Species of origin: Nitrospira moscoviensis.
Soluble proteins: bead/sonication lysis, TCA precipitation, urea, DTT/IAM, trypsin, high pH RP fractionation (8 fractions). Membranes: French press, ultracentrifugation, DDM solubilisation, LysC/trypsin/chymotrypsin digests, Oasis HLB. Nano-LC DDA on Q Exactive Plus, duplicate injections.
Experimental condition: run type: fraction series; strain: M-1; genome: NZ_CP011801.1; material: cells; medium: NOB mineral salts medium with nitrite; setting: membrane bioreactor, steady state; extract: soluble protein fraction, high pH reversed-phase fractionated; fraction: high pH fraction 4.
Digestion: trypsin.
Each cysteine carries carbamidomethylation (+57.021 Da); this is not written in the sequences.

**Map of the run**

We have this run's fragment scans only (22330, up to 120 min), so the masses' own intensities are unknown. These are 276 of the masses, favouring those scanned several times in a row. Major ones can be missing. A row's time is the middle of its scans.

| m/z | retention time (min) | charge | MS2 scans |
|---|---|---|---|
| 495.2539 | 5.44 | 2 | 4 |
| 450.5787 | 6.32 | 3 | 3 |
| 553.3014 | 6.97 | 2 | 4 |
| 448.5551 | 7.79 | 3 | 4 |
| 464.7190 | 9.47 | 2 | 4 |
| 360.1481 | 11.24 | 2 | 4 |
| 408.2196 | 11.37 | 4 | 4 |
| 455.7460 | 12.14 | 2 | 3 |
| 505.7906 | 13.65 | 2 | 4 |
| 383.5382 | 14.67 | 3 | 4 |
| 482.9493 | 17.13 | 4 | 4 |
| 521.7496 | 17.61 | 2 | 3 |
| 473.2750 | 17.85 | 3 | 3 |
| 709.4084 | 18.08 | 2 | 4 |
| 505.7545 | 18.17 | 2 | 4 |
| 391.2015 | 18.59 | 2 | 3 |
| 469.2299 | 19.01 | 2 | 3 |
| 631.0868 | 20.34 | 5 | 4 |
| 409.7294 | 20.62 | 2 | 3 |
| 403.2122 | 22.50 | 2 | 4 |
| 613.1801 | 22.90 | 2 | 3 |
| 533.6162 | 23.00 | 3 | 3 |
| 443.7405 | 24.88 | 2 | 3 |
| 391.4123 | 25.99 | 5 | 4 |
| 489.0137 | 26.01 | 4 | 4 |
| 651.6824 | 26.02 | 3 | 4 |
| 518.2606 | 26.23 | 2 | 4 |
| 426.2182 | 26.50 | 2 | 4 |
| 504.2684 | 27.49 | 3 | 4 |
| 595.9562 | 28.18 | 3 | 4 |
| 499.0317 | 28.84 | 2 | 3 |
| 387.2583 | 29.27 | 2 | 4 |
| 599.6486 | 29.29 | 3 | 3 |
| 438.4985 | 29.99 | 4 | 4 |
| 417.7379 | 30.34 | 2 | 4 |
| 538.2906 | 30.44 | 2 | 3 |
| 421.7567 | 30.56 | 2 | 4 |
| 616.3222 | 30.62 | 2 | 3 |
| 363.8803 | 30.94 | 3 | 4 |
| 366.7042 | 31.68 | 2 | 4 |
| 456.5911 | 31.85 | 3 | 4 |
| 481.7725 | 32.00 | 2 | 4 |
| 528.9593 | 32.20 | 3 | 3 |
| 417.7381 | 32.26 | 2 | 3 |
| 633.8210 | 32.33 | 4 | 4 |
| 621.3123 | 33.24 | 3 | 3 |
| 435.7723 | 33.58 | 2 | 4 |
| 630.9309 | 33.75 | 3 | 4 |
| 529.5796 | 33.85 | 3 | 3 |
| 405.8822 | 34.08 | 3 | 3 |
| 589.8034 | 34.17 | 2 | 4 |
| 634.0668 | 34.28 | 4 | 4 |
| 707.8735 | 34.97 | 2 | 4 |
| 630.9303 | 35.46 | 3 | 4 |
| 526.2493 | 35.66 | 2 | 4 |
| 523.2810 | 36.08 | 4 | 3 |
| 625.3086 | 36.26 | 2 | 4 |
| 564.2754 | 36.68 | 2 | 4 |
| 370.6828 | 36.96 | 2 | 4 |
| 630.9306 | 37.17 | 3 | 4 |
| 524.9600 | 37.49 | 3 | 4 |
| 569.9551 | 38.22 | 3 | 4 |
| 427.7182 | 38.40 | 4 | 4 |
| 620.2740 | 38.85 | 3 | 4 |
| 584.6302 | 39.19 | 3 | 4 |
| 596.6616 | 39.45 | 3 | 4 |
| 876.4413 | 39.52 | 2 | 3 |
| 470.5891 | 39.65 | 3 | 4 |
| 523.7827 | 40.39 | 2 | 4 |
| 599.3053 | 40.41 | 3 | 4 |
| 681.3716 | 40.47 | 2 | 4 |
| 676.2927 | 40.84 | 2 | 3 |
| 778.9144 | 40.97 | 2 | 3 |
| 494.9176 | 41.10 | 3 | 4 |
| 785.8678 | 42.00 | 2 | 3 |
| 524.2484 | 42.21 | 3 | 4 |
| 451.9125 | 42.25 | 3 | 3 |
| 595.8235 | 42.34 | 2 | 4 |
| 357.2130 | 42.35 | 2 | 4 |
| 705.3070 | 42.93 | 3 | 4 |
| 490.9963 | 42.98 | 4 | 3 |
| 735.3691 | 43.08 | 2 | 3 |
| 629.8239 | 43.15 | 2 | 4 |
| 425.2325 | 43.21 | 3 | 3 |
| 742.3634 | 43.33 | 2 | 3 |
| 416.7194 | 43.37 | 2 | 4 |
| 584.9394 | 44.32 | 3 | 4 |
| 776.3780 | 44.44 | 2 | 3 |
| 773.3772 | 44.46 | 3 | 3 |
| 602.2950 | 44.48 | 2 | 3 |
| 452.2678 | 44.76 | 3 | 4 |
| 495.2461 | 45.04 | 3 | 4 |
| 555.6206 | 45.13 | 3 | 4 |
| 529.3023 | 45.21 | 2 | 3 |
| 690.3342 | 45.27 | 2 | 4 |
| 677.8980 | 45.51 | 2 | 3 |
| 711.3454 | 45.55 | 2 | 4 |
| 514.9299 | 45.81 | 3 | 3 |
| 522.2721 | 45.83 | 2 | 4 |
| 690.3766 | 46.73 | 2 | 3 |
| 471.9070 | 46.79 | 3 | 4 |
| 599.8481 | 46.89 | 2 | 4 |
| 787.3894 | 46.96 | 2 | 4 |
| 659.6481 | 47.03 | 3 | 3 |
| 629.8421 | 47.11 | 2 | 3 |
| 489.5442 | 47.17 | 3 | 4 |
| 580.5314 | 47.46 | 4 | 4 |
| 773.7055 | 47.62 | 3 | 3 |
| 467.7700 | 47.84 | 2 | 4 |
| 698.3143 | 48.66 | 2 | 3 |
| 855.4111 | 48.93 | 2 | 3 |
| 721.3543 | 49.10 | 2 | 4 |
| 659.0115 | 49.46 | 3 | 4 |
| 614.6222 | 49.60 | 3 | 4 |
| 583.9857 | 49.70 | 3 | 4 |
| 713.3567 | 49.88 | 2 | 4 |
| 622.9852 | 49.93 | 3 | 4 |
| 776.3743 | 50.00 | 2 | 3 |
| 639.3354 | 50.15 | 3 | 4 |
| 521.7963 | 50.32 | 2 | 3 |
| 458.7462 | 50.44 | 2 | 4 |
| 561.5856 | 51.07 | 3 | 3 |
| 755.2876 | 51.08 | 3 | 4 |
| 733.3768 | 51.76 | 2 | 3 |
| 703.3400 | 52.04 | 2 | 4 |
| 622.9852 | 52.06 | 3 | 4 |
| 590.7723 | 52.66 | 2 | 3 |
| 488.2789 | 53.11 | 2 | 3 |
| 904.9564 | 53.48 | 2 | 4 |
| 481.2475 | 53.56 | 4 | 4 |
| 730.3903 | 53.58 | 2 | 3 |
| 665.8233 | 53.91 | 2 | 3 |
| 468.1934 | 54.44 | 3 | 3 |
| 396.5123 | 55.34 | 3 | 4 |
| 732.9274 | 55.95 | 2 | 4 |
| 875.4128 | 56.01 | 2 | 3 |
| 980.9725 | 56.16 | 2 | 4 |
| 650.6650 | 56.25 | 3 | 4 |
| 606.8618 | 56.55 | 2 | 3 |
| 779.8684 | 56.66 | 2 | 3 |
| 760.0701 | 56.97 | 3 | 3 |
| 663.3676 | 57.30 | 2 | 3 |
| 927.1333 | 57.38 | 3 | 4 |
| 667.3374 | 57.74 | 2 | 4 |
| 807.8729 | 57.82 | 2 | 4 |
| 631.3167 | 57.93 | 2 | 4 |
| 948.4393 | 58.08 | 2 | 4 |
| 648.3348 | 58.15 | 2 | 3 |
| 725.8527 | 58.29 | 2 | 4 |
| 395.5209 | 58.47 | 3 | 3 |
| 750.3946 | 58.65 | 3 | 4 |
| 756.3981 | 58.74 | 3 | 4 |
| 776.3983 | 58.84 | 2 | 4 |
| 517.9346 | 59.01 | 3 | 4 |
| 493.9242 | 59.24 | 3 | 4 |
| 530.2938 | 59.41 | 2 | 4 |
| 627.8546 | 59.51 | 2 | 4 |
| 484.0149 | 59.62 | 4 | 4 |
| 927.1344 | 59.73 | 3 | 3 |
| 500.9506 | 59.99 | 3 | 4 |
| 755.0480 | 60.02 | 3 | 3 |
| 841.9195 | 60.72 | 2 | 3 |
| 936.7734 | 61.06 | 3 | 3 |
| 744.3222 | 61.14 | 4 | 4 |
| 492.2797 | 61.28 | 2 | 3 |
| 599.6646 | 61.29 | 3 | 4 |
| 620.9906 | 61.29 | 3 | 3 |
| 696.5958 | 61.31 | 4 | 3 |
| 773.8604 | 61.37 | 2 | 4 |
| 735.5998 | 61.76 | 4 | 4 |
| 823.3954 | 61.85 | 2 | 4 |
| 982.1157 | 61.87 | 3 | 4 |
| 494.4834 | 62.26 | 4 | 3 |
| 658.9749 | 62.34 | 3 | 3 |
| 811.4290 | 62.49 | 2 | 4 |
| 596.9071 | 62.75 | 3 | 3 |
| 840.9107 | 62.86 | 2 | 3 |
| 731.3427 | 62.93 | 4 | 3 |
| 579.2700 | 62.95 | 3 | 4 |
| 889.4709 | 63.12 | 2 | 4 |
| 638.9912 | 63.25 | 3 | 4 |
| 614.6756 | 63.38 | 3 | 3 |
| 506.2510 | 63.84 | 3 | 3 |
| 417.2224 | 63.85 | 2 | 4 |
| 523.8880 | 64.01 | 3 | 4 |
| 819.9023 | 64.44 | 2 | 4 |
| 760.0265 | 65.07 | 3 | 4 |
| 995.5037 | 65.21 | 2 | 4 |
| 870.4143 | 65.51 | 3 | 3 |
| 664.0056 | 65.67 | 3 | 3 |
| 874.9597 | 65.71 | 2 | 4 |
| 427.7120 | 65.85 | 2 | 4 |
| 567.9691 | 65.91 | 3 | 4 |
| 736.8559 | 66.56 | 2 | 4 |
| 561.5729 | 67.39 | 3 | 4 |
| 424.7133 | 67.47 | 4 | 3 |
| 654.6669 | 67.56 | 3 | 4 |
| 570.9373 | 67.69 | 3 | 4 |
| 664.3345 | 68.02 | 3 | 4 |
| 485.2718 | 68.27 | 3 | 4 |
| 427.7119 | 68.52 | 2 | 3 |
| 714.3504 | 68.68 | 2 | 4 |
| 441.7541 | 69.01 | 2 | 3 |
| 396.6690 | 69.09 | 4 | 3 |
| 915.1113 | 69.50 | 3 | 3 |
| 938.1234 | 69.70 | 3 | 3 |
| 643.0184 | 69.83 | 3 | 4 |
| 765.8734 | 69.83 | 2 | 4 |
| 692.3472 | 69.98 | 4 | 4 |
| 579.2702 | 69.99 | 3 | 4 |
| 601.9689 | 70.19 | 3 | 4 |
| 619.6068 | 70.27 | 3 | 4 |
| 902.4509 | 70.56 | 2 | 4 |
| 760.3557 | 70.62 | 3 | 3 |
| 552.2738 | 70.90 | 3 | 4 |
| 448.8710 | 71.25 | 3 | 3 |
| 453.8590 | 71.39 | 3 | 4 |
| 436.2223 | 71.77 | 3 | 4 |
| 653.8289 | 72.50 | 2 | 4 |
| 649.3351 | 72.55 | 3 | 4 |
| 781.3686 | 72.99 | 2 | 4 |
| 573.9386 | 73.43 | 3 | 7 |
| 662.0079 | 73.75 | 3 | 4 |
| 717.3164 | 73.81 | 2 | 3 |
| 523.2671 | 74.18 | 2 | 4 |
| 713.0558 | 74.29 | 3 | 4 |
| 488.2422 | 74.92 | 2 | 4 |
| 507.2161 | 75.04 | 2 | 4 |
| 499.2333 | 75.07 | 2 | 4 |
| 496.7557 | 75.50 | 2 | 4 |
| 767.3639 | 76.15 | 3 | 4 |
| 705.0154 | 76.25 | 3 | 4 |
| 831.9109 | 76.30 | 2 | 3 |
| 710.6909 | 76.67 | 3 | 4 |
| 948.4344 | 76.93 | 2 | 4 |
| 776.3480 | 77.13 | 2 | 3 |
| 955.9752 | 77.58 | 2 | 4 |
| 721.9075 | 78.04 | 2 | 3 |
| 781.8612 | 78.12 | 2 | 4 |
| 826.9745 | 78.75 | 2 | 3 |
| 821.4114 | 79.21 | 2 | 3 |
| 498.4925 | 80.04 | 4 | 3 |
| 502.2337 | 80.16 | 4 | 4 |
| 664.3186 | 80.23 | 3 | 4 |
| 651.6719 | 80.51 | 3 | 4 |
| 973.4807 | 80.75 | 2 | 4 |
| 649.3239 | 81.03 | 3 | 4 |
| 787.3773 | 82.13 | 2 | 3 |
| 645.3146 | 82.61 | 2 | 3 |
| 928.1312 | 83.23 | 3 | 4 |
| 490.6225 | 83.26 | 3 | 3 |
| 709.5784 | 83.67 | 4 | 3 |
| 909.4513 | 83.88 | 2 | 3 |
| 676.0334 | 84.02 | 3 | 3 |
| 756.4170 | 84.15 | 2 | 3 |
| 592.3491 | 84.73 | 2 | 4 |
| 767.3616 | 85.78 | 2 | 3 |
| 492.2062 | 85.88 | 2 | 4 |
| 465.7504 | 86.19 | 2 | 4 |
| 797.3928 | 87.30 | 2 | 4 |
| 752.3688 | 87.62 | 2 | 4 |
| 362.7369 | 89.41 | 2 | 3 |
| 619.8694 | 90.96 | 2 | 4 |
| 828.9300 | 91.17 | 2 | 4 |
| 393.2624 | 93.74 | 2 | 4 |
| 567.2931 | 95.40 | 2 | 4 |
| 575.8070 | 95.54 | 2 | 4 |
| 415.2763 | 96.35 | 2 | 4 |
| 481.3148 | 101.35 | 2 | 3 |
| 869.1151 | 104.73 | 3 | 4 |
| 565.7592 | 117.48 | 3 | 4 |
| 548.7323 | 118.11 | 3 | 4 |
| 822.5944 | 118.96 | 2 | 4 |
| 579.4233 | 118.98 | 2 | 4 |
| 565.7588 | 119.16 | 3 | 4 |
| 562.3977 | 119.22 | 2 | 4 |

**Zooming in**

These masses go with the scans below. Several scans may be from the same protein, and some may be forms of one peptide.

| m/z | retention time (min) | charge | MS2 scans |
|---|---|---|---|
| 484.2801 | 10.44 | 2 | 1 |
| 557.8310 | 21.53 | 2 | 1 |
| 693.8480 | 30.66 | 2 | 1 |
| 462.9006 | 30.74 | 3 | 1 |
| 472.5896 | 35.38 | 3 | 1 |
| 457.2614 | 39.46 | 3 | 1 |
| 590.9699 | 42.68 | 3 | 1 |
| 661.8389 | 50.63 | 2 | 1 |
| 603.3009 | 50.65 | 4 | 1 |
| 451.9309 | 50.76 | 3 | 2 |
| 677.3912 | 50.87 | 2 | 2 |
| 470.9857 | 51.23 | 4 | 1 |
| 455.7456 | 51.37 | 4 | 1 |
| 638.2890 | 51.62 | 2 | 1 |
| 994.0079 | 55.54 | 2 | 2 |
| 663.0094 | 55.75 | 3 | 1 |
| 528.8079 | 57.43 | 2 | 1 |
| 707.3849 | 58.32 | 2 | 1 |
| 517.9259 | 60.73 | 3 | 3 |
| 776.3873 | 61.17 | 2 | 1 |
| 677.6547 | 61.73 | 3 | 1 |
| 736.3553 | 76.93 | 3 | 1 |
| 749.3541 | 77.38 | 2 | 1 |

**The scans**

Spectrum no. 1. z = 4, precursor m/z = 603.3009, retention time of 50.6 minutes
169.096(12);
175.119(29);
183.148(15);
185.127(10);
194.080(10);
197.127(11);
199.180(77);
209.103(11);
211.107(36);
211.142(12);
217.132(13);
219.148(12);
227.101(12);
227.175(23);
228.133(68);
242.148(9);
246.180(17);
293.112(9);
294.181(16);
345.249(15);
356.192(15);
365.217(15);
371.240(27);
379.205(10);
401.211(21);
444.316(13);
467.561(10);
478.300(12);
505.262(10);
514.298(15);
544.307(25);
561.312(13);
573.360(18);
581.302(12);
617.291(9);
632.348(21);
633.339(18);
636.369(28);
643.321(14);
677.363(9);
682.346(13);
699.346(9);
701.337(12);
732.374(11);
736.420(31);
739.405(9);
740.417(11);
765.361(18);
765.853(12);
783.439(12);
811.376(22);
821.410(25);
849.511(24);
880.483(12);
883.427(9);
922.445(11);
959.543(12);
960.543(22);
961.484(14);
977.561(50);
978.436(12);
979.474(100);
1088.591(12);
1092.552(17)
Ion assignments: {"y2": 294.181, "y3": 365.217, "y4": 478.300, "y6": 636.369, "y7": 783.439, "y8": 880.483, "y9++": 505.262, "b11++": 643.321, "b12+++": 467.561, "b13++": 765.361}
Match: TDKEVERKPSDDEPFSALAFK as its M+1 isotope [90%]

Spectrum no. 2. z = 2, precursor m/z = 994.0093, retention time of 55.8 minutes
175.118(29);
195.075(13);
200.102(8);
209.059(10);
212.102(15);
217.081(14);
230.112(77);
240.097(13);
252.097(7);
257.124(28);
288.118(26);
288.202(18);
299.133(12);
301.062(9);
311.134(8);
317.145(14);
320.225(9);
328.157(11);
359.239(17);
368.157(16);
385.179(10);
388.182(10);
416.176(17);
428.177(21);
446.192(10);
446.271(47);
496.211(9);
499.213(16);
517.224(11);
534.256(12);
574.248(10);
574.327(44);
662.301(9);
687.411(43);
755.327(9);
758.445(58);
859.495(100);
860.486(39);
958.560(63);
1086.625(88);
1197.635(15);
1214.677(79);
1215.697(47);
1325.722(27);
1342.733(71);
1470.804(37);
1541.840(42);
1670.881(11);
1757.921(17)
Ion assignments: {"y1": 175.118, "y2": 288.202, "y3": 359.239, "y4": 446.271, "y5": 574.327, "y6": 687.411, "y7": 758.445, "y8": 859.495, "y9": 958.560, "y10": 1086.625, "y11": 1214.677, "y12": 1342.733, "y13": 1470.804, "y14": 1541.840, "y15": 1670.881, "y16": 1757.921, "b2": 230.112, "b3": 317.145, "b4": 446.192, "b5": 517.224, "y12-NH3": 1325.722, "b2-H2O": 212.102, "b3-H2O": 299.133, "b4-H2O": 428.177, "b5-H2O": 499.213, "b7-H2O": 755.327, "int. AQ": 200.102, "int. SE": 217.081, "int. QQ": 257.124, "int. SEA": 288.118, "int. AQQ": 328.157, "int. QQQ": 385.179, "int. QSEA": 416.176}
Match: TQSEAQQQQVTALQSALR [99%]

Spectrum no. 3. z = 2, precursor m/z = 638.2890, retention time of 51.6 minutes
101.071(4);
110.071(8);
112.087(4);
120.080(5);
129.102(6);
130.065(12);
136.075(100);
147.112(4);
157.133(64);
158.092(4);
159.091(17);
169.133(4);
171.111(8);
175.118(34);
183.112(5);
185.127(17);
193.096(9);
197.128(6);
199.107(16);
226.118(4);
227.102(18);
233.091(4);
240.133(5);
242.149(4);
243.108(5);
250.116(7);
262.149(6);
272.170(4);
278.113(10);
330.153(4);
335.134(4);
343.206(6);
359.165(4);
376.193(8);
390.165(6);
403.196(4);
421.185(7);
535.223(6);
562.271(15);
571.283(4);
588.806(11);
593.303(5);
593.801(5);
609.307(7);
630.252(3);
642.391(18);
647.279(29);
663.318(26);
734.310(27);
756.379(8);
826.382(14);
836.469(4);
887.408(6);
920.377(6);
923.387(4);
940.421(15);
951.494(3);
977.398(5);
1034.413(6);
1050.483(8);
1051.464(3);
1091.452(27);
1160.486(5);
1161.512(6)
Ion assignments: {"y1": 175.118, "y3": 421.185, "y5": 647.279, "y6": 734.310, "y8": 977.398, "y10": 1091.452, "b2": 185.127, "b3": 242.149, "y1-NH3": 158.092, "y5-NH3": 630.252, "a2": 157.133, "Imm-R-NH3": 112.087, "Imm-W": 159.091}
Match: ALGGGWSPEMDR [99%]
Another precursor seems to contribute: LGYNYTWNSR [z=2] - b2 171.111, y2 262.149, y3 376.193, y4 562.271, y5 663.318, y6 826.382, y7 940.421

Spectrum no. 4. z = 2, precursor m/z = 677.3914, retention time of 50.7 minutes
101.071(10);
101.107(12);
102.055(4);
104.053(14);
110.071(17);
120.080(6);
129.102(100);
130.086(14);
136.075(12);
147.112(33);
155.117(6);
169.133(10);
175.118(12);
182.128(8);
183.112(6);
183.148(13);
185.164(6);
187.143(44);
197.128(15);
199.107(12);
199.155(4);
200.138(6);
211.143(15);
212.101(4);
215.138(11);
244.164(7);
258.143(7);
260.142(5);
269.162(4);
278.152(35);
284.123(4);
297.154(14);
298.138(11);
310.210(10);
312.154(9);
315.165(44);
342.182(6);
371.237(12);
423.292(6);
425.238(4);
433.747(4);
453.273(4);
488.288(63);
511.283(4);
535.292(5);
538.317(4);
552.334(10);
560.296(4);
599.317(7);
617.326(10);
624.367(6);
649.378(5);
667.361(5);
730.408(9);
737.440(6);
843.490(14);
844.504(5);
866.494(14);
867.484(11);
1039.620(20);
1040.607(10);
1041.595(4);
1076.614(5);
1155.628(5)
Ion assignments: {"y1": 147.112, "y2": 278.152, "y4": 488.288, "y5": 617.326, "y6": 730.408, "y7": 843.490, "y9": 1039.620, "b2": 200.138, "b3": 315.165, "b5": 511.283, "b6": 624.367, "b8": 866.494, "b8++": 433.747, "b10": 1076.614, "y1-H2O": 129.102, "y1-NH3": 130.086, "y2-H2O": 260.142, "y5-H2O": 599.317, "b2-H2O": 182.128, "b2-NH3": 183.112, "b3-H2O": 297.154, "b3-NH3": 298.138, "b8-NH3++": 425.238, "a1": 101.107, "int. PV-CO": 169.133, "int. PI-CO": 183.148, "int. PV": 197.128, "int. PI": 211.143, "int. ADP": 284.123, "int. PVL": 310.210, "int. DPV": 312.154, "int. PIM": 342.182, "int. PVLL": 423.292, "int. PVLLE": 552.334, "Imm-E": 102.055, "Imm-M": 104.053}
Match: KADPVLLEPIMK [99%]

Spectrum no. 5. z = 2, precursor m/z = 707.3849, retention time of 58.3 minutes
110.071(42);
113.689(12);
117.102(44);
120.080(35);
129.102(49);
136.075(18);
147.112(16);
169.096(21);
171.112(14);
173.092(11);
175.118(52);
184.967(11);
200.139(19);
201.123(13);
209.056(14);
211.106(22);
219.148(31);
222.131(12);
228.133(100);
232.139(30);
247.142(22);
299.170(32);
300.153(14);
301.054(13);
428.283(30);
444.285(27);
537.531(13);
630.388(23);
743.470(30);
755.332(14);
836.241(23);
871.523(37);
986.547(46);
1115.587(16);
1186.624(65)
Ion assignments: {"y1": 175.118, "y2": 232.139, "y4": 444.285, "y6": 630.388, "y7": 743.470, "y8": 871.523, "y9": 986.547, "y10": 1115.587, "y11": 1186.624, "b2": 228.133, "b3": 299.170, "b2-NH3": 211.106, "a2": 200.139}
Match: VQAEN(deam)QLSVLVGR [99%]

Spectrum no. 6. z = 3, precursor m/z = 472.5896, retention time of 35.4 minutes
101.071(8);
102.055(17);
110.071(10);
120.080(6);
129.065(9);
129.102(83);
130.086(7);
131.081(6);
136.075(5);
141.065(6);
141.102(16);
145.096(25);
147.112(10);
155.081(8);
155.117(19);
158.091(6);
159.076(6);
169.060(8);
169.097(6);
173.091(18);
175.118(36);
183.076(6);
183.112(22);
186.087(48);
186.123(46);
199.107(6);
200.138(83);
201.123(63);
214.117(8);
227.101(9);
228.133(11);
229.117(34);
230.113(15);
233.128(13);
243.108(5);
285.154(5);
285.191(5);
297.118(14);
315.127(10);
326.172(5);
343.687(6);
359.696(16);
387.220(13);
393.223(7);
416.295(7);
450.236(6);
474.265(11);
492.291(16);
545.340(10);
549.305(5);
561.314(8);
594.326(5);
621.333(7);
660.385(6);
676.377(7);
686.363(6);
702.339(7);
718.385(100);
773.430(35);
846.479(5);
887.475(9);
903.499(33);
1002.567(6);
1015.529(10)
Ion assignments: {"y1": 175.118, "y3": 393.223, "y4": 492.291, "y5": 621.333, "y6": 718.385, "y6++": 359.696, "y7": 846.479, "y8": 903.499, "y9": 1002.567, "y11++": 594.326, "b2": 229.117, "y1-NH3": 158.091, "a2": 201.123, "int. ANV": 285.154, "int. VGK": 285.191, "int. EAN-H2O": 297.118, "int. EAN": 315.127, "int. PEV": 326.172, "Imm-E": 102.055, "Imm-F": 120.080}
Match: VEANVGKPEVAFR [99%]
Another precursor seems to contribute: NITAGANPMEIKR [z=3] - b2 228.133, y3 416.295, y4 545.340, y5 676.377, y6 773.430, y7 887.475, y9 1015.529

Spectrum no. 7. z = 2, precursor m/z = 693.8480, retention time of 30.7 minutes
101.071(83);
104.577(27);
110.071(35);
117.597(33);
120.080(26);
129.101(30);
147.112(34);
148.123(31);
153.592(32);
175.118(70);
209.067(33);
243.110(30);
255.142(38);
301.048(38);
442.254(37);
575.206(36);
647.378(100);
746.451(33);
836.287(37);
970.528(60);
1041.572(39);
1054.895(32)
Ion assignments: {"y1": 175.118, "y5": 647.378, "y6": 746.451, "y7++": 442.254, "y8": 970.528, "y9": 1041.572, "y2-NH3": 255.142, "Imm-Q": 101.071, "Imm-H": 110.071}
Match: GCQASHVVYLPR [99%]

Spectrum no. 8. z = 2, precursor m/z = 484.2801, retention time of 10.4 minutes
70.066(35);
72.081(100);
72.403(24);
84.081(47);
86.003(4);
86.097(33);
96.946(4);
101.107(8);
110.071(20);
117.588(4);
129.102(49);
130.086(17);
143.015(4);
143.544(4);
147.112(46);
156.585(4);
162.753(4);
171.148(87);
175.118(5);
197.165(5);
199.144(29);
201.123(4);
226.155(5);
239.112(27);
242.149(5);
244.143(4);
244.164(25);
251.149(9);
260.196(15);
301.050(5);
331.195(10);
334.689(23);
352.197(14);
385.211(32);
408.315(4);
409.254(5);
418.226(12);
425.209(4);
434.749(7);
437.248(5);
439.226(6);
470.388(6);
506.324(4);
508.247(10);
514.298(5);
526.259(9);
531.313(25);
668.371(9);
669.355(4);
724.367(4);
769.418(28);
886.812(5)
Ion assignments: {"y1": 147.112, "y2": 244.164, "y3": 331.195, "y4": 418.226, "y5": 531.313, "y6": 668.371, "y6++": 334.689, "y7": 769.418, "y7++": 385.211, "y8++": 434.749, "b2": 199.144, "b4": 437.248, "y1-H2O": 129.102, "y1-NH3": 130.086, "y2-H2O": 226.155, "a2": 171.148, "a4": 409.254, "int. VT": 201.123, "int. TH": 239.112, "int. HL": 251.149, "int. THL": 352.197, "int. THLS": 439.226, "Imm-P": 70.066, "Imm-V": 72.081, "Imm-K-NH3": 84.081, "Imm-L/I": 86.097, "Imm-K": 101.107, "Imm-H": 110.071}
Match: VVTHLSSPK [99%]

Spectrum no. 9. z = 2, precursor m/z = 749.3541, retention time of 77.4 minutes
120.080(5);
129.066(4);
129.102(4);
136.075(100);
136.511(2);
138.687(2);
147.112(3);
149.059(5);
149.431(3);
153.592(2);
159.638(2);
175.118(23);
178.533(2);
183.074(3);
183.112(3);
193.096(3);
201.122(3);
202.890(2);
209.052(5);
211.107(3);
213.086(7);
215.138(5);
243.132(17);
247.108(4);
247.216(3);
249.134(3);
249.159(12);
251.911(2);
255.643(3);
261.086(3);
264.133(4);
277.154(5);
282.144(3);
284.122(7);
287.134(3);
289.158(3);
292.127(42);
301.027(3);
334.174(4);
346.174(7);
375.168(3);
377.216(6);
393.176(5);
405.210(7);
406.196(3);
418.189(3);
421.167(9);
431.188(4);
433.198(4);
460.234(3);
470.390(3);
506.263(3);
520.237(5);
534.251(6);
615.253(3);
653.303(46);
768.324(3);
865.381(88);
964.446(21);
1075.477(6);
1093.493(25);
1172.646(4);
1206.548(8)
Ion assignments: {"y1": 175.118, "y5": 653.303, "y6": 768.324, "y7": 865.381, "y7++": 433.198, "y8": 964.446, "y9": 1093.493, "b2": 129.066, "b3": 292.127, "b4": 405.210, "b5": 534.251, "y2-NH3": 287.134, "y9-H2O": 1075.477, "a3": 264.133, "a4": 377.216, "int. PD": 213.086, "int. IE-CO": 215.138, "int. IE": 243.132, "int. YI-CO": 249.159, "int. ME": 261.086, "int. YI": 277.154, "int. PDA": 284.122, "int. GYI": 334.174, "int. YIE": 406.196, "int. PDAF": 431.188, "Imm-F": 120.080, "Imm-Y": 136.075}
Match: AGYIEVPDAFMER [99%]

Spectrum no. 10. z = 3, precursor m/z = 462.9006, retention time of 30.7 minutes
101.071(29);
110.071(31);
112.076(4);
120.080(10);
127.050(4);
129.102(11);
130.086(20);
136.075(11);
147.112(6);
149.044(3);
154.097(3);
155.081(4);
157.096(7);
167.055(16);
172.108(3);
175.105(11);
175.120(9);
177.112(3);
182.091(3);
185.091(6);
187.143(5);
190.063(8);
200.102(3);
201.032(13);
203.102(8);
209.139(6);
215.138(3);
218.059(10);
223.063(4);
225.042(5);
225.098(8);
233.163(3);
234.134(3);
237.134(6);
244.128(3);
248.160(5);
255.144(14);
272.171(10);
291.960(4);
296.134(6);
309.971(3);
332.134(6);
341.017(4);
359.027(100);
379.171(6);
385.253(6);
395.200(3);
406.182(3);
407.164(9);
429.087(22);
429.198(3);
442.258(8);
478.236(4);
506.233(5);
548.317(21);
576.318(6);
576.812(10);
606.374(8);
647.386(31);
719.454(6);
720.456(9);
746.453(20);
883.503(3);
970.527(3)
Same neutral mass as scan 7, in a different charge state and at about the same time. The peaks in common include scan 7's y1, y5, y6 and y7++.
Ion assignments: {"y1": 175.120, "y2": 272.171, "y3": 385.253, "y4": 548.317, "y5": 647.386, "y6": 746.453, "y7": 883.503, "y7++": 442.258, "b2": 218.059, "y2-NH3": 255.144, "y10-H2O++": 576.318, "y10-NH3++": 576.812, "a2": 190.063, "int. ASH": 296.134, "int. ASHV": 395.200, "Imm-Q": 101.071, "Imm-H": 110.071, "Imm-Y": 136.075}
Match: GCQASHVVYLPR [99%]

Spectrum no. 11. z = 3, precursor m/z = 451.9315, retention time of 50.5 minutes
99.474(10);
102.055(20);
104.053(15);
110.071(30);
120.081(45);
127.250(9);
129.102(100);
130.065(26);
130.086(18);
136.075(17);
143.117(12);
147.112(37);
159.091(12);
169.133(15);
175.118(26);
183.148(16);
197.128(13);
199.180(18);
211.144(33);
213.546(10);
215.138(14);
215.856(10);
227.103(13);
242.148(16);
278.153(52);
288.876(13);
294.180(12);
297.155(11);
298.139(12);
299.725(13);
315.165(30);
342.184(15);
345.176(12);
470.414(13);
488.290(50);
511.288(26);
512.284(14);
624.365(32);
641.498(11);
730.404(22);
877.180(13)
The same neutral mass as scan 4, at another charge and at about the same time. Recurring here: scan 4's b3, b5, b6, y1, y2 and y4.
Ion assignments: {"y1": 147.112, "y2": 278.153, "y4": 488.290, "b3": 315.165, "b5": 511.288, "b6": 624.365, "y1-H2O": 129.102, "y1-NH3": 130.086, "b3-H2O": 297.155, "b3-NH3": 298.139, "int. PIM": 342.184, "Imm-E": 102.055, "Imm-M": 104.053}
Match: KADPVLLEPIMK [99%]

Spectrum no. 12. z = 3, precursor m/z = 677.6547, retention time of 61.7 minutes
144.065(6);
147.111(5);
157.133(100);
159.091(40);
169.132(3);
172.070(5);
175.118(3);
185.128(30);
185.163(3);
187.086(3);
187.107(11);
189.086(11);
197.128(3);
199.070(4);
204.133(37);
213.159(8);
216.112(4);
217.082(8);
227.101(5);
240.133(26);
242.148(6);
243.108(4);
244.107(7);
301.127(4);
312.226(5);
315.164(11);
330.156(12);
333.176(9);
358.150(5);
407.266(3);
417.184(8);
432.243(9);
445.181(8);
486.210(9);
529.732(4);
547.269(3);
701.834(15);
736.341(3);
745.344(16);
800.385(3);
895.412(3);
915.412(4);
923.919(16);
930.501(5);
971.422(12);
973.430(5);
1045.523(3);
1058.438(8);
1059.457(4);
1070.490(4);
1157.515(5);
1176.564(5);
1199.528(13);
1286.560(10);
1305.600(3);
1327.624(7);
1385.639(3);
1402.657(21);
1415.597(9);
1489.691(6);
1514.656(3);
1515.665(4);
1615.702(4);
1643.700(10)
Against scan 3, the neutral mass is about 755.38 Da heavier. The peaks in common include that scan's b2 and b3. Shifted by that mass: that scan's y1 to 930.501 (y8 here), y3 to 1176.564 (y10 here), y5 to 1402.657 (y12 here), y6 to 1489.691 (y13 here).
Ion assignments: {"y2": 204.133, "y3": 333.176, "y4": 432.243, "y5": 547.269, "y8": 930.501, "y9": 1045.523, "y10": 1176.564, "y11": 1305.600, "y12": 1402.657, "y12++": 701.834, "y13": 1489.691, "y13++": 745.344, "y16++": 895.412, "y17++": 923.919, "b2": 185.128, "b3": 242.148, "y2-NH3": 187.107, "y3-H2O": 315.164, "y12-NH3": 1385.639, "y13-H2O++": 736.341, "y17-NH3++": 915.412, "a2": 157.133, "int. GGG": 172.070, "int. GW-CO": 216.112, "int. PE": 227.101, "int. GW": 244.107, "int. GGW": 301.127, "int. GGGW": 358.150, "Imm-W": 159.091}
Match: ALGGGWSPEMDRVQDVEKG [99%]

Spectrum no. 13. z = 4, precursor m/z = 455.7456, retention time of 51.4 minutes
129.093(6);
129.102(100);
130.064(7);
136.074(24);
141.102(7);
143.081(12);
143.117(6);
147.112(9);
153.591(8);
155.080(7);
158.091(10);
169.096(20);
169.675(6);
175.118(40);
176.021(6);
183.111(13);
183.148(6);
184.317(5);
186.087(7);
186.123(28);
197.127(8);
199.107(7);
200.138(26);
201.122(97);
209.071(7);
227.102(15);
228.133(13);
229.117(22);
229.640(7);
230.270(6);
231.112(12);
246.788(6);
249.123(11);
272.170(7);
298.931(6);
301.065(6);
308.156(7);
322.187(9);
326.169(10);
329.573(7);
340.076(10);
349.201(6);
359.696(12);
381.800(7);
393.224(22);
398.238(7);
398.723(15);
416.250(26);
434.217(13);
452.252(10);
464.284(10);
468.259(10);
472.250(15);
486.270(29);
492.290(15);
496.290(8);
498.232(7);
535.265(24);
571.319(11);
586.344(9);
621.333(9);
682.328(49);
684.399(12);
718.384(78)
Relative to scan 6, this peptide measures about 404.21 Da heavier. The peaks in common include scan 6's y1, y3, y4, y5, y6 and y6++.
Ion assignments: {"y1": 175.118, "y2": 322.187, "y3": 393.224, "y4": 492.290, "y5": 621.333, "y6": 718.384, "y6++": 359.696, "y8++": 452.252, "y1-NH3": 158.091, "b4-H2O": 486.270, "b5-H2O++": 308.156, "a2": 249.123, "int. PEV": 326.169}
Match: EFKVEANVGKPEVAFR [90%]

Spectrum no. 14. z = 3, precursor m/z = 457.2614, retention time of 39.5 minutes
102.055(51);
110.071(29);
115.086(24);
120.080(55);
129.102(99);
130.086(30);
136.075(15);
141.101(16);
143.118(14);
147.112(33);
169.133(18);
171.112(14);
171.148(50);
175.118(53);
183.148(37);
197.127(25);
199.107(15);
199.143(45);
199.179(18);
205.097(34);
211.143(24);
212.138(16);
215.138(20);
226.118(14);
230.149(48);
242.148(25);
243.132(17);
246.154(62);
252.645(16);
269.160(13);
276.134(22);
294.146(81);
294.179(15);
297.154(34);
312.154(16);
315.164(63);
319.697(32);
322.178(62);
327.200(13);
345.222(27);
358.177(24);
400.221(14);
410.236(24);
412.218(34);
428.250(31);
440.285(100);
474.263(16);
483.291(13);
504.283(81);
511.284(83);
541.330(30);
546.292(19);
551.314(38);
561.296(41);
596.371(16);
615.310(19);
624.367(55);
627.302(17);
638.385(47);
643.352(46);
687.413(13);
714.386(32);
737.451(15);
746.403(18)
Against scan 11, this peptide measures about 15.99 Da heavier. Recurring here: scan 11's b3, b5, b6 and y1. Moved by the same mass: that scan's y2 to 294.146, y4 to 504.283.
Ion assignments: {"y1": 147.112, "y2": 294.146, "y4": 504.283, "y4++": 252.645, "y6": 746.403, "b3": 315.164, "b4": 412.218, "b5": 511.284, "b6": 624.367, "b7": 737.451, "y1-H2O": 129.102, "y1-NH3": 130.086, "y2-CH4SO": 230.149, "y2-H2O": 276.134, "y4-CH4SO": 440.285, "y5-H2O": 615.310, "b3-H2O": 297.154, "a5": 483.291, "a6": 596.371, "int. DPV": 312.154, "int. PIM(ox)": 358.177, "Imm-E": 102.055}
Match: KADPVLLEPIM(ox)K [99%]

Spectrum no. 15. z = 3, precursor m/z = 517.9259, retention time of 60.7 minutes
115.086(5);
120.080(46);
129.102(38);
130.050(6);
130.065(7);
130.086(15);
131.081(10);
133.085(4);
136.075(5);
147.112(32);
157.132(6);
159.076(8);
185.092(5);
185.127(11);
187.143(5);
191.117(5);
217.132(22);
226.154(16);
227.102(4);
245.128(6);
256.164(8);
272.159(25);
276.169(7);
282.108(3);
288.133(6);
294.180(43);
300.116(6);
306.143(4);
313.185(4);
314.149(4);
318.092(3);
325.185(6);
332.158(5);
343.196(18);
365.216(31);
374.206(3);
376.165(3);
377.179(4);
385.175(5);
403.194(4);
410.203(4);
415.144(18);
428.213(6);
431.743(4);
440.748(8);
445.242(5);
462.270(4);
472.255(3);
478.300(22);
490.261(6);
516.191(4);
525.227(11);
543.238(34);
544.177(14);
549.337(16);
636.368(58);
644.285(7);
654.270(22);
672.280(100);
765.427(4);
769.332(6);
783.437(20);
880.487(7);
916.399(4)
Ion assignments: {"y1": 147.112, "y2": 294.180, "y3": 365.216, "y4": 478.300, "y5": 549.337, "y6": 636.368, "y7": 783.437, "y8": 880.487, "y8++": 440.748, "b2": 226.154, "b3": 313.185, "b4": 428.213, "b5": 543.238, "b6": 672.280, "b7": 769.332, "b8": 916.399, "y1-H2O": 129.102, "y1-NH3": 130.086, "y2-H2O": 276.169, "y7-H2O": 765.427, "y8-H2O++": 431.743, "b4-H2O": 410.203, "b5-H2O": 525.227, "b6-H2O": 654.270, "b7-H2O++": 376.165, "a6": 644.285, "int. SA-CO": 131.081, "int. AL-CO": 157.132, "int. SA": 159.076, "int. PS": 185.092, "int. AL": 185.127, "int. PF-CO": 217.132, "int. EP": 227.102, "int. PF": 245.128, "int. ALA": 256.164, "int. SAL": 272.159, "int. PSD-H2O": 282.108, "int. FSA-H2O": 288.133, "int. PSD": 300.116, "int. FSA": 306.143, "int. PFS-H2O": 314.149, "int. SDD": 318.092, "int. PFS": 332.158, "int. SALA": 343.196, "int. PFSA": 403.194, "int. PSDD": 415.144, "Imm-F": 120.080}
Match: KPSDDEPFSALAFK [99%]

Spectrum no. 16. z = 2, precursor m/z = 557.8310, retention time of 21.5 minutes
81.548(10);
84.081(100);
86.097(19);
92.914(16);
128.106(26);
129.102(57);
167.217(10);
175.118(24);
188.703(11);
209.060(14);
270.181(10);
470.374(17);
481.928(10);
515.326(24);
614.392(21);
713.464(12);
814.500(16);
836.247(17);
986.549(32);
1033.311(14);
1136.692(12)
Ion assignments: {"y1": 175.118, "y5": 515.326, "y6": 614.392, "y7": 713.464, "y8": 814.500, "y10": 986.549, "Imm-K-NH3": 84.081, "Imm-L/I": 86.097}
Match: KGDTVVVIAGR [99%]

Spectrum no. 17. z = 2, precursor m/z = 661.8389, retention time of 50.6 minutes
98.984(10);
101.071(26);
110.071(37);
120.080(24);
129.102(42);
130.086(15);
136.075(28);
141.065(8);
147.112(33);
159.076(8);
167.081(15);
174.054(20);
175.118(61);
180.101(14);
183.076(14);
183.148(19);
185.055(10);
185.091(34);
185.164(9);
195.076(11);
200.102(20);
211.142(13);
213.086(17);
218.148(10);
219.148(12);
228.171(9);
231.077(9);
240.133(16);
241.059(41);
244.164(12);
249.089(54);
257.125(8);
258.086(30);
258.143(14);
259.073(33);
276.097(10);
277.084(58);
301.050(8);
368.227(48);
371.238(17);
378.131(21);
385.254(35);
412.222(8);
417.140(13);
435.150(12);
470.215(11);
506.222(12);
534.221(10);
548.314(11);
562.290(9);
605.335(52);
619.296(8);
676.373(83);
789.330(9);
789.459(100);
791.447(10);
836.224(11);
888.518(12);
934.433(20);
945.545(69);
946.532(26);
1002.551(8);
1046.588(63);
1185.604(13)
Ion assignments: {"y1": 175.118, "y3": 385.254, "y4": 548.314, "y5": 605.335, "y6": 676.373, "y7": 789.459, "y8": 888.518, "y9": 945.545, "y10": 1046.588, "b2": 277.084, "b3": 378.131, "b4": 435.150, "b5": 534.221, "y3-NH3": 368.227, "b2-CH4SO": 213.086, "b2-H2O": 259.073, "b4-H2O": 417.140, "a2": 249.089, "a5": 506.222, "int. TG-H2O": 141.065, "int. TG": 159.076, "int. PL-CO": 183.148, "int. PL": 211.142, "int. TGV-H2O": 240.133, "int. TGV": 258.143, "Imm-Y": 136.075}
Match: M(ox)ETGVIAGYPLR [99%]

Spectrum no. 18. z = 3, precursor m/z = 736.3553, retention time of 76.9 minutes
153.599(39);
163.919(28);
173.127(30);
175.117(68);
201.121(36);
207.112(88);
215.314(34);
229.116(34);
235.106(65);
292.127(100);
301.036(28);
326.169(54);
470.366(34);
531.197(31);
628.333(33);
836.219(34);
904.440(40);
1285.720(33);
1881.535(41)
Ion assignments: none made
Match: not identified

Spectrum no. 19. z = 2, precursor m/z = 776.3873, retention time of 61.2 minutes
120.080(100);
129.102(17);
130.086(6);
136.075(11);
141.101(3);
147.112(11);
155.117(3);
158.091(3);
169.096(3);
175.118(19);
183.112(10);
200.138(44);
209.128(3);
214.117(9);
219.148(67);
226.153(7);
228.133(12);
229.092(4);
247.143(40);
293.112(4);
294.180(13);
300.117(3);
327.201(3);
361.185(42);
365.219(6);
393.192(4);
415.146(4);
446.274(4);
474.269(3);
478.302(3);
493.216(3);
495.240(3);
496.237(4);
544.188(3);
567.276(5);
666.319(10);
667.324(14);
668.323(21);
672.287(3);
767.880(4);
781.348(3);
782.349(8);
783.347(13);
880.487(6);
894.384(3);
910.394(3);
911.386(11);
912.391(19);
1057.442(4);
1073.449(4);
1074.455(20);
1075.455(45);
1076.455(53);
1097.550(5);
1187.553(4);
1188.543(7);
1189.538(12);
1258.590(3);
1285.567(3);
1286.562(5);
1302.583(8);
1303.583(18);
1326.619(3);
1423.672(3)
The same neutral mass as scan 15, in a different charge state and at about the same time. The peaks in common include that scan's b2, b6, y1, y2, y3, y4 and y8.
Ion assignments: {"y1": 147.112, "y2": 294.180, "y3": 365.219, "y4": 478.302, "y8": 880.487, "y12": 1326.619, "y13": 1423.672, "b2": 226.153, "b6": 672.287, "b10": 1074.455, "b11": 1187.553, "b12": 1258.590, "y1-H2O": 129.102, "y1-NH3": 130.086, "b2-NH3": 209.128, "b9-H2O++": 493.216, "b10-NH3": 1057.442, "prec-NH3++": 767.880, "int. PSD": 300.117, "int. PSDD": 415.146, "int. PSDDE": 544.188, "Imm-F": 120.080}
Match: KPSDDEPFSALAFK [99%]

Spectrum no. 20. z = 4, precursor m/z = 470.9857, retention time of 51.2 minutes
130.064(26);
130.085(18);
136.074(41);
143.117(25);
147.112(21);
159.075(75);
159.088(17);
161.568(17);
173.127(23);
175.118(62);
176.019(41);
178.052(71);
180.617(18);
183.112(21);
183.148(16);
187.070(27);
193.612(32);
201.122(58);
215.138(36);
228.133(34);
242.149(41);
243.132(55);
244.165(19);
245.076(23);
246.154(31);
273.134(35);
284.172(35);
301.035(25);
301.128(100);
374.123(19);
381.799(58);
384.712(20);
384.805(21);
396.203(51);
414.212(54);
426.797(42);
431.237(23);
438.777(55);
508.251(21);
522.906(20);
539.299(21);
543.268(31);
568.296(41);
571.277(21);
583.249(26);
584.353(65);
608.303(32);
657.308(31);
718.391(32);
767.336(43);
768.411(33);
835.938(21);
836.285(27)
Ion assignments: {"y1": 147.112, "y2": 284.172, "y4": 568.296, "y6": 768.411, "y6++": 384.712, "b2": 301.128, "b3": 414.212, "b5": 657.308, "y1-NH3": 130.085, "y9-H2O++": 539.299, "b3-H2O": 396.203, "a2": 273.134, "Imm-Y": 136.074}
Match: HYIQDEEVVSLFHHK [98%]

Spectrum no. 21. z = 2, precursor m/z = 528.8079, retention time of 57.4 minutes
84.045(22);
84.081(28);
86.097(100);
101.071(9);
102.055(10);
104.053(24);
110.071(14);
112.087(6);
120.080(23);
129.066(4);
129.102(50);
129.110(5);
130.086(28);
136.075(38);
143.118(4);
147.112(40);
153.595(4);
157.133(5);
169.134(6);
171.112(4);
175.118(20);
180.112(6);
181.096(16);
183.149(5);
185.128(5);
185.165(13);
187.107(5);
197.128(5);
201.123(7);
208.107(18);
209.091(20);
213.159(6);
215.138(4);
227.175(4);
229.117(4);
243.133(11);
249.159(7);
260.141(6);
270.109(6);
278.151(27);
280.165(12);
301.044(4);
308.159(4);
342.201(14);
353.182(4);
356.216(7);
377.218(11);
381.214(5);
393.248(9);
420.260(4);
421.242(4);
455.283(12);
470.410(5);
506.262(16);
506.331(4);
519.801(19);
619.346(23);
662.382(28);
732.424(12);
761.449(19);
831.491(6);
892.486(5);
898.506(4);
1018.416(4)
Ion assignments: {"y1": 147.112, "y2": 278.151, "y3": 377.218, "y4": 506.262, "y5": 619.346, "y6": 732.424, "y7": 831.491, "y1-H2O": 129.102, "y1-NH3": 130.086, "y2-H2O": 260.141, "b2-H2O": 208.107, "b2-NH3": 209.091, "b3-NH3": 308.159, "b4-H2O": 420.260, "b4-NH3": 421.242, "b6-H2O": 662.382, "b7-H2O": 761.449, "b8-H2O": 892.486, "a1": 101.071, "prec-H2O++": 519.801, "int. PV-CO": 169.134, "int. VL-CO": 185.165, "int. PV": 197.128, "int. EV-CO": 201.123, "int. VL": 213.159, "int. LE-CO": 215.138, "int. LL": 227.175, "int. EV": 229.117, "int. LE": 243.133, "int. LEV": 342.201, "int. LLE": 356.216, "int. VLLE": 455.283, "Imm-E-H2O": 84.045, "Imm-K-NH3": 84.081, "Imm-L/I": 86.097, "Imm-E": 102.055, "Imm-M": 104.053}
Match: QPVLLEVMK [99%]

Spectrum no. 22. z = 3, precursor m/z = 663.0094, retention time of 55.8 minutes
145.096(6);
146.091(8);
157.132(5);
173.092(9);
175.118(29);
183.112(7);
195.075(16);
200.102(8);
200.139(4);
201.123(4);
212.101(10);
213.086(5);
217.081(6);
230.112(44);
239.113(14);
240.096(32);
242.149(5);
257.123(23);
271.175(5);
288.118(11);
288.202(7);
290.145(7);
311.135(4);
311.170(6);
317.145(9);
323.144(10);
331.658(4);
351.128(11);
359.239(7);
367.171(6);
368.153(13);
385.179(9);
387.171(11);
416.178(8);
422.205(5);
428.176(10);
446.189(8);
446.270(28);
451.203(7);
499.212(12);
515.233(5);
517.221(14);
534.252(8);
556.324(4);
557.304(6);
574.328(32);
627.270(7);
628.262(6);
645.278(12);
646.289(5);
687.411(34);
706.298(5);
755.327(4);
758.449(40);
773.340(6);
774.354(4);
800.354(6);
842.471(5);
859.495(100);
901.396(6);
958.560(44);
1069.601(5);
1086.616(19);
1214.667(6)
Same neutral mass as scan 2, at another charge and at about the same time. The peaks in common include that scan's y4, y5, y6, y7, y8, y9, y10 and y11.
Ion assignments: {"y1": 175.118, "y2": 288.202, "y3": 359.239, "y4": 446.270, "y5": 574.328, "y6": 687.411, "y7": 758.449, "y8": 859.495, "y9": 958.560, "y10": 1086.616, "y11": 1214.667, "b2": 230.112, "b3": 317.145, "b4": 446.189, "b5": 517.221, "b6": 645.278, "b7": 773.340, "b8": 901.396, "y2-NH3": 271.175, "y5-H2O": 556.324, "y5-NH3": 557.304, "y8-NH3": 842.471, "y10-NH3": 1069.601, "b2-H2O": 212.101, "b2-NH3": 213.086, "b4-H2O": 428.176, "b5-H2O": 499.212, "b6-H2O": 627.270, "b6-NH3": 628.262, "b7-H2O": 755.327, "int. TA-CO": 145.096, "int. TA": 173.092, "int. VT-H2O": 183.112, "int. AQ": 200.102, "int. VT": 201.123, "int. SE": 217.081, "int. LQ": 242.149, "int. QQ": 257.123, "int. SEA": 288.118, "int. QQQ": 385.179, "int. QSEA": 416.178}
Match: TQSEAQQQQVTALQSALR [99%]

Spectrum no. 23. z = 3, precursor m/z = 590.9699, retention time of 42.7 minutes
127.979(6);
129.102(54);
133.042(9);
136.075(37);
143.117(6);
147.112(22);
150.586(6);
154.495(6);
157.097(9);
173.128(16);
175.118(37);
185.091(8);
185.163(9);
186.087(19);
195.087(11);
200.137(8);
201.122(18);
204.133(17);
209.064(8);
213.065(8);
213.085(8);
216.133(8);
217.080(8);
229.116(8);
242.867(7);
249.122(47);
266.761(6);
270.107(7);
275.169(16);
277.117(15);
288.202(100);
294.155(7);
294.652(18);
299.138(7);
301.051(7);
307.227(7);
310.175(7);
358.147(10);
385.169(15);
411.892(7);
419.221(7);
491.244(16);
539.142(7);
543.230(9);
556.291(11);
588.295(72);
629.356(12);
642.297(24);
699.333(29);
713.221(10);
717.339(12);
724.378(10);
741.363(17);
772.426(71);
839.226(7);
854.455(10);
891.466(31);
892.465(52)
Ion assignments: {"y1": 147.112, "y2": 204.133, "y3": 275.169, "y5": 491.244, "y6": 588.295, "y6++": 294.652, "y7": 717.339, "b2": 186.087, "b5": 543.230, "b6": 642.297, "b7": 741.363, "b8": 854.455, "y1-H2O": 129.102, "y7-H2O": 699.333, "b8-NH3++": 419.221, "int. GHV": 294.155, "int. YGH": 358.147, "int. PSEA": 385.169, "Imm-Y": 136.075}
Match: GQYGHVVLTVEPSEAGK [99%]

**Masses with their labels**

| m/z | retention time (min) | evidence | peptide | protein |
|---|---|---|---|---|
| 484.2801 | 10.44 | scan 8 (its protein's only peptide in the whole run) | VVTHLSSPK | mgtE (rests on one peptide) |
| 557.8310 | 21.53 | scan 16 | KGDTVVVIAGR | rplX |
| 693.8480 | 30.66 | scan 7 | GCQASHVVYLPR | Methyltransferase type 11 domain-containing protein (A0A0K2GH13) |
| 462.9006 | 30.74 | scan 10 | GCQASHVVYLPR | Methyltransferase type 11 domain-containing protein (A0A0K2GH13) |
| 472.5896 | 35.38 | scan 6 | VEANVGKPEVAFR | fusA |
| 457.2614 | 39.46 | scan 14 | KADPVLLEPIM(ox)K | fusA |
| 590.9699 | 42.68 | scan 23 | GQYGHVVLTVEPSEAGK | fusA |
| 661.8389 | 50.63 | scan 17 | M(ox)ETGVIAGYPLR | fusA |
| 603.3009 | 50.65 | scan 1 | TDKEVERKPSDDEPFSALAFK as its M+1 isotope | fusA |
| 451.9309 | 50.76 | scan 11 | KADPVLLEPIMK | fusA |
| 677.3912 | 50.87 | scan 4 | KADPVLLEPIMK | fusA |
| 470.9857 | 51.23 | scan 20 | HYIQDEEVVSLFHHK | Methyltransferase type 11 domain-containing protein (A0A0K2GH13) |
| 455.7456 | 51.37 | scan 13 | EFKVEANVGKPEVAFR | fusA |
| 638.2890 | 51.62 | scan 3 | ALGGGWSPEMDR | ttgC |
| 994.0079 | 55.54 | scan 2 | TQSEAQQQQVTALQSALR | ttgC |
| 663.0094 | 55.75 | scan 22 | TQSEAQQQQVTALQSALR | ttgC |
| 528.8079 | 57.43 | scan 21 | QPVLLEVMK | fusA |
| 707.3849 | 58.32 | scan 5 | VQAEN(deam)QLSVLVGR | ttgC |
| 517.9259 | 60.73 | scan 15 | KPSDDEPFSALAFK | fusA |
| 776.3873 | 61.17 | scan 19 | KPSDDEPFSALAFK | fusA |
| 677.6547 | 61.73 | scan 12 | ALGGGWSPEMDRVQDVEKG | ttgC |
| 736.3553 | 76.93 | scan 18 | unassigned | - |
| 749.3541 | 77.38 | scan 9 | AGYIEVPDAFMER | Methyltransferase type 11 domain-containing protein (A0A0K2GH13) |

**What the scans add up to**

- Scans 1, 4, 6, 11, 13, 14, 15, 17, 19, 21 and 23: 8 peptides of Elongation factor G (fusA, A0A0K2G9I2). These scans cover residues 295-315, 394-402, 468-483, 504-520, 549-560 and 595-606 of its 693 residues.
- Scans 2, 3, 5, 12 and 22: 4 peptides of RND efflux system, outer membrane factor lipoprotein (ttgC, A0A0K2G6B8). These scans cover residues 243-255, 396-413 and 460-478 of its 478 residues.
- Scans 7, 9, 10 and 20: 3 peptides of Methyltransferase type 11 domain-containing protein (NITMOv2_3505, A0A0K2GH13). These scans cover residues 109-121, 146-160 and 270-281 of its 291 residues.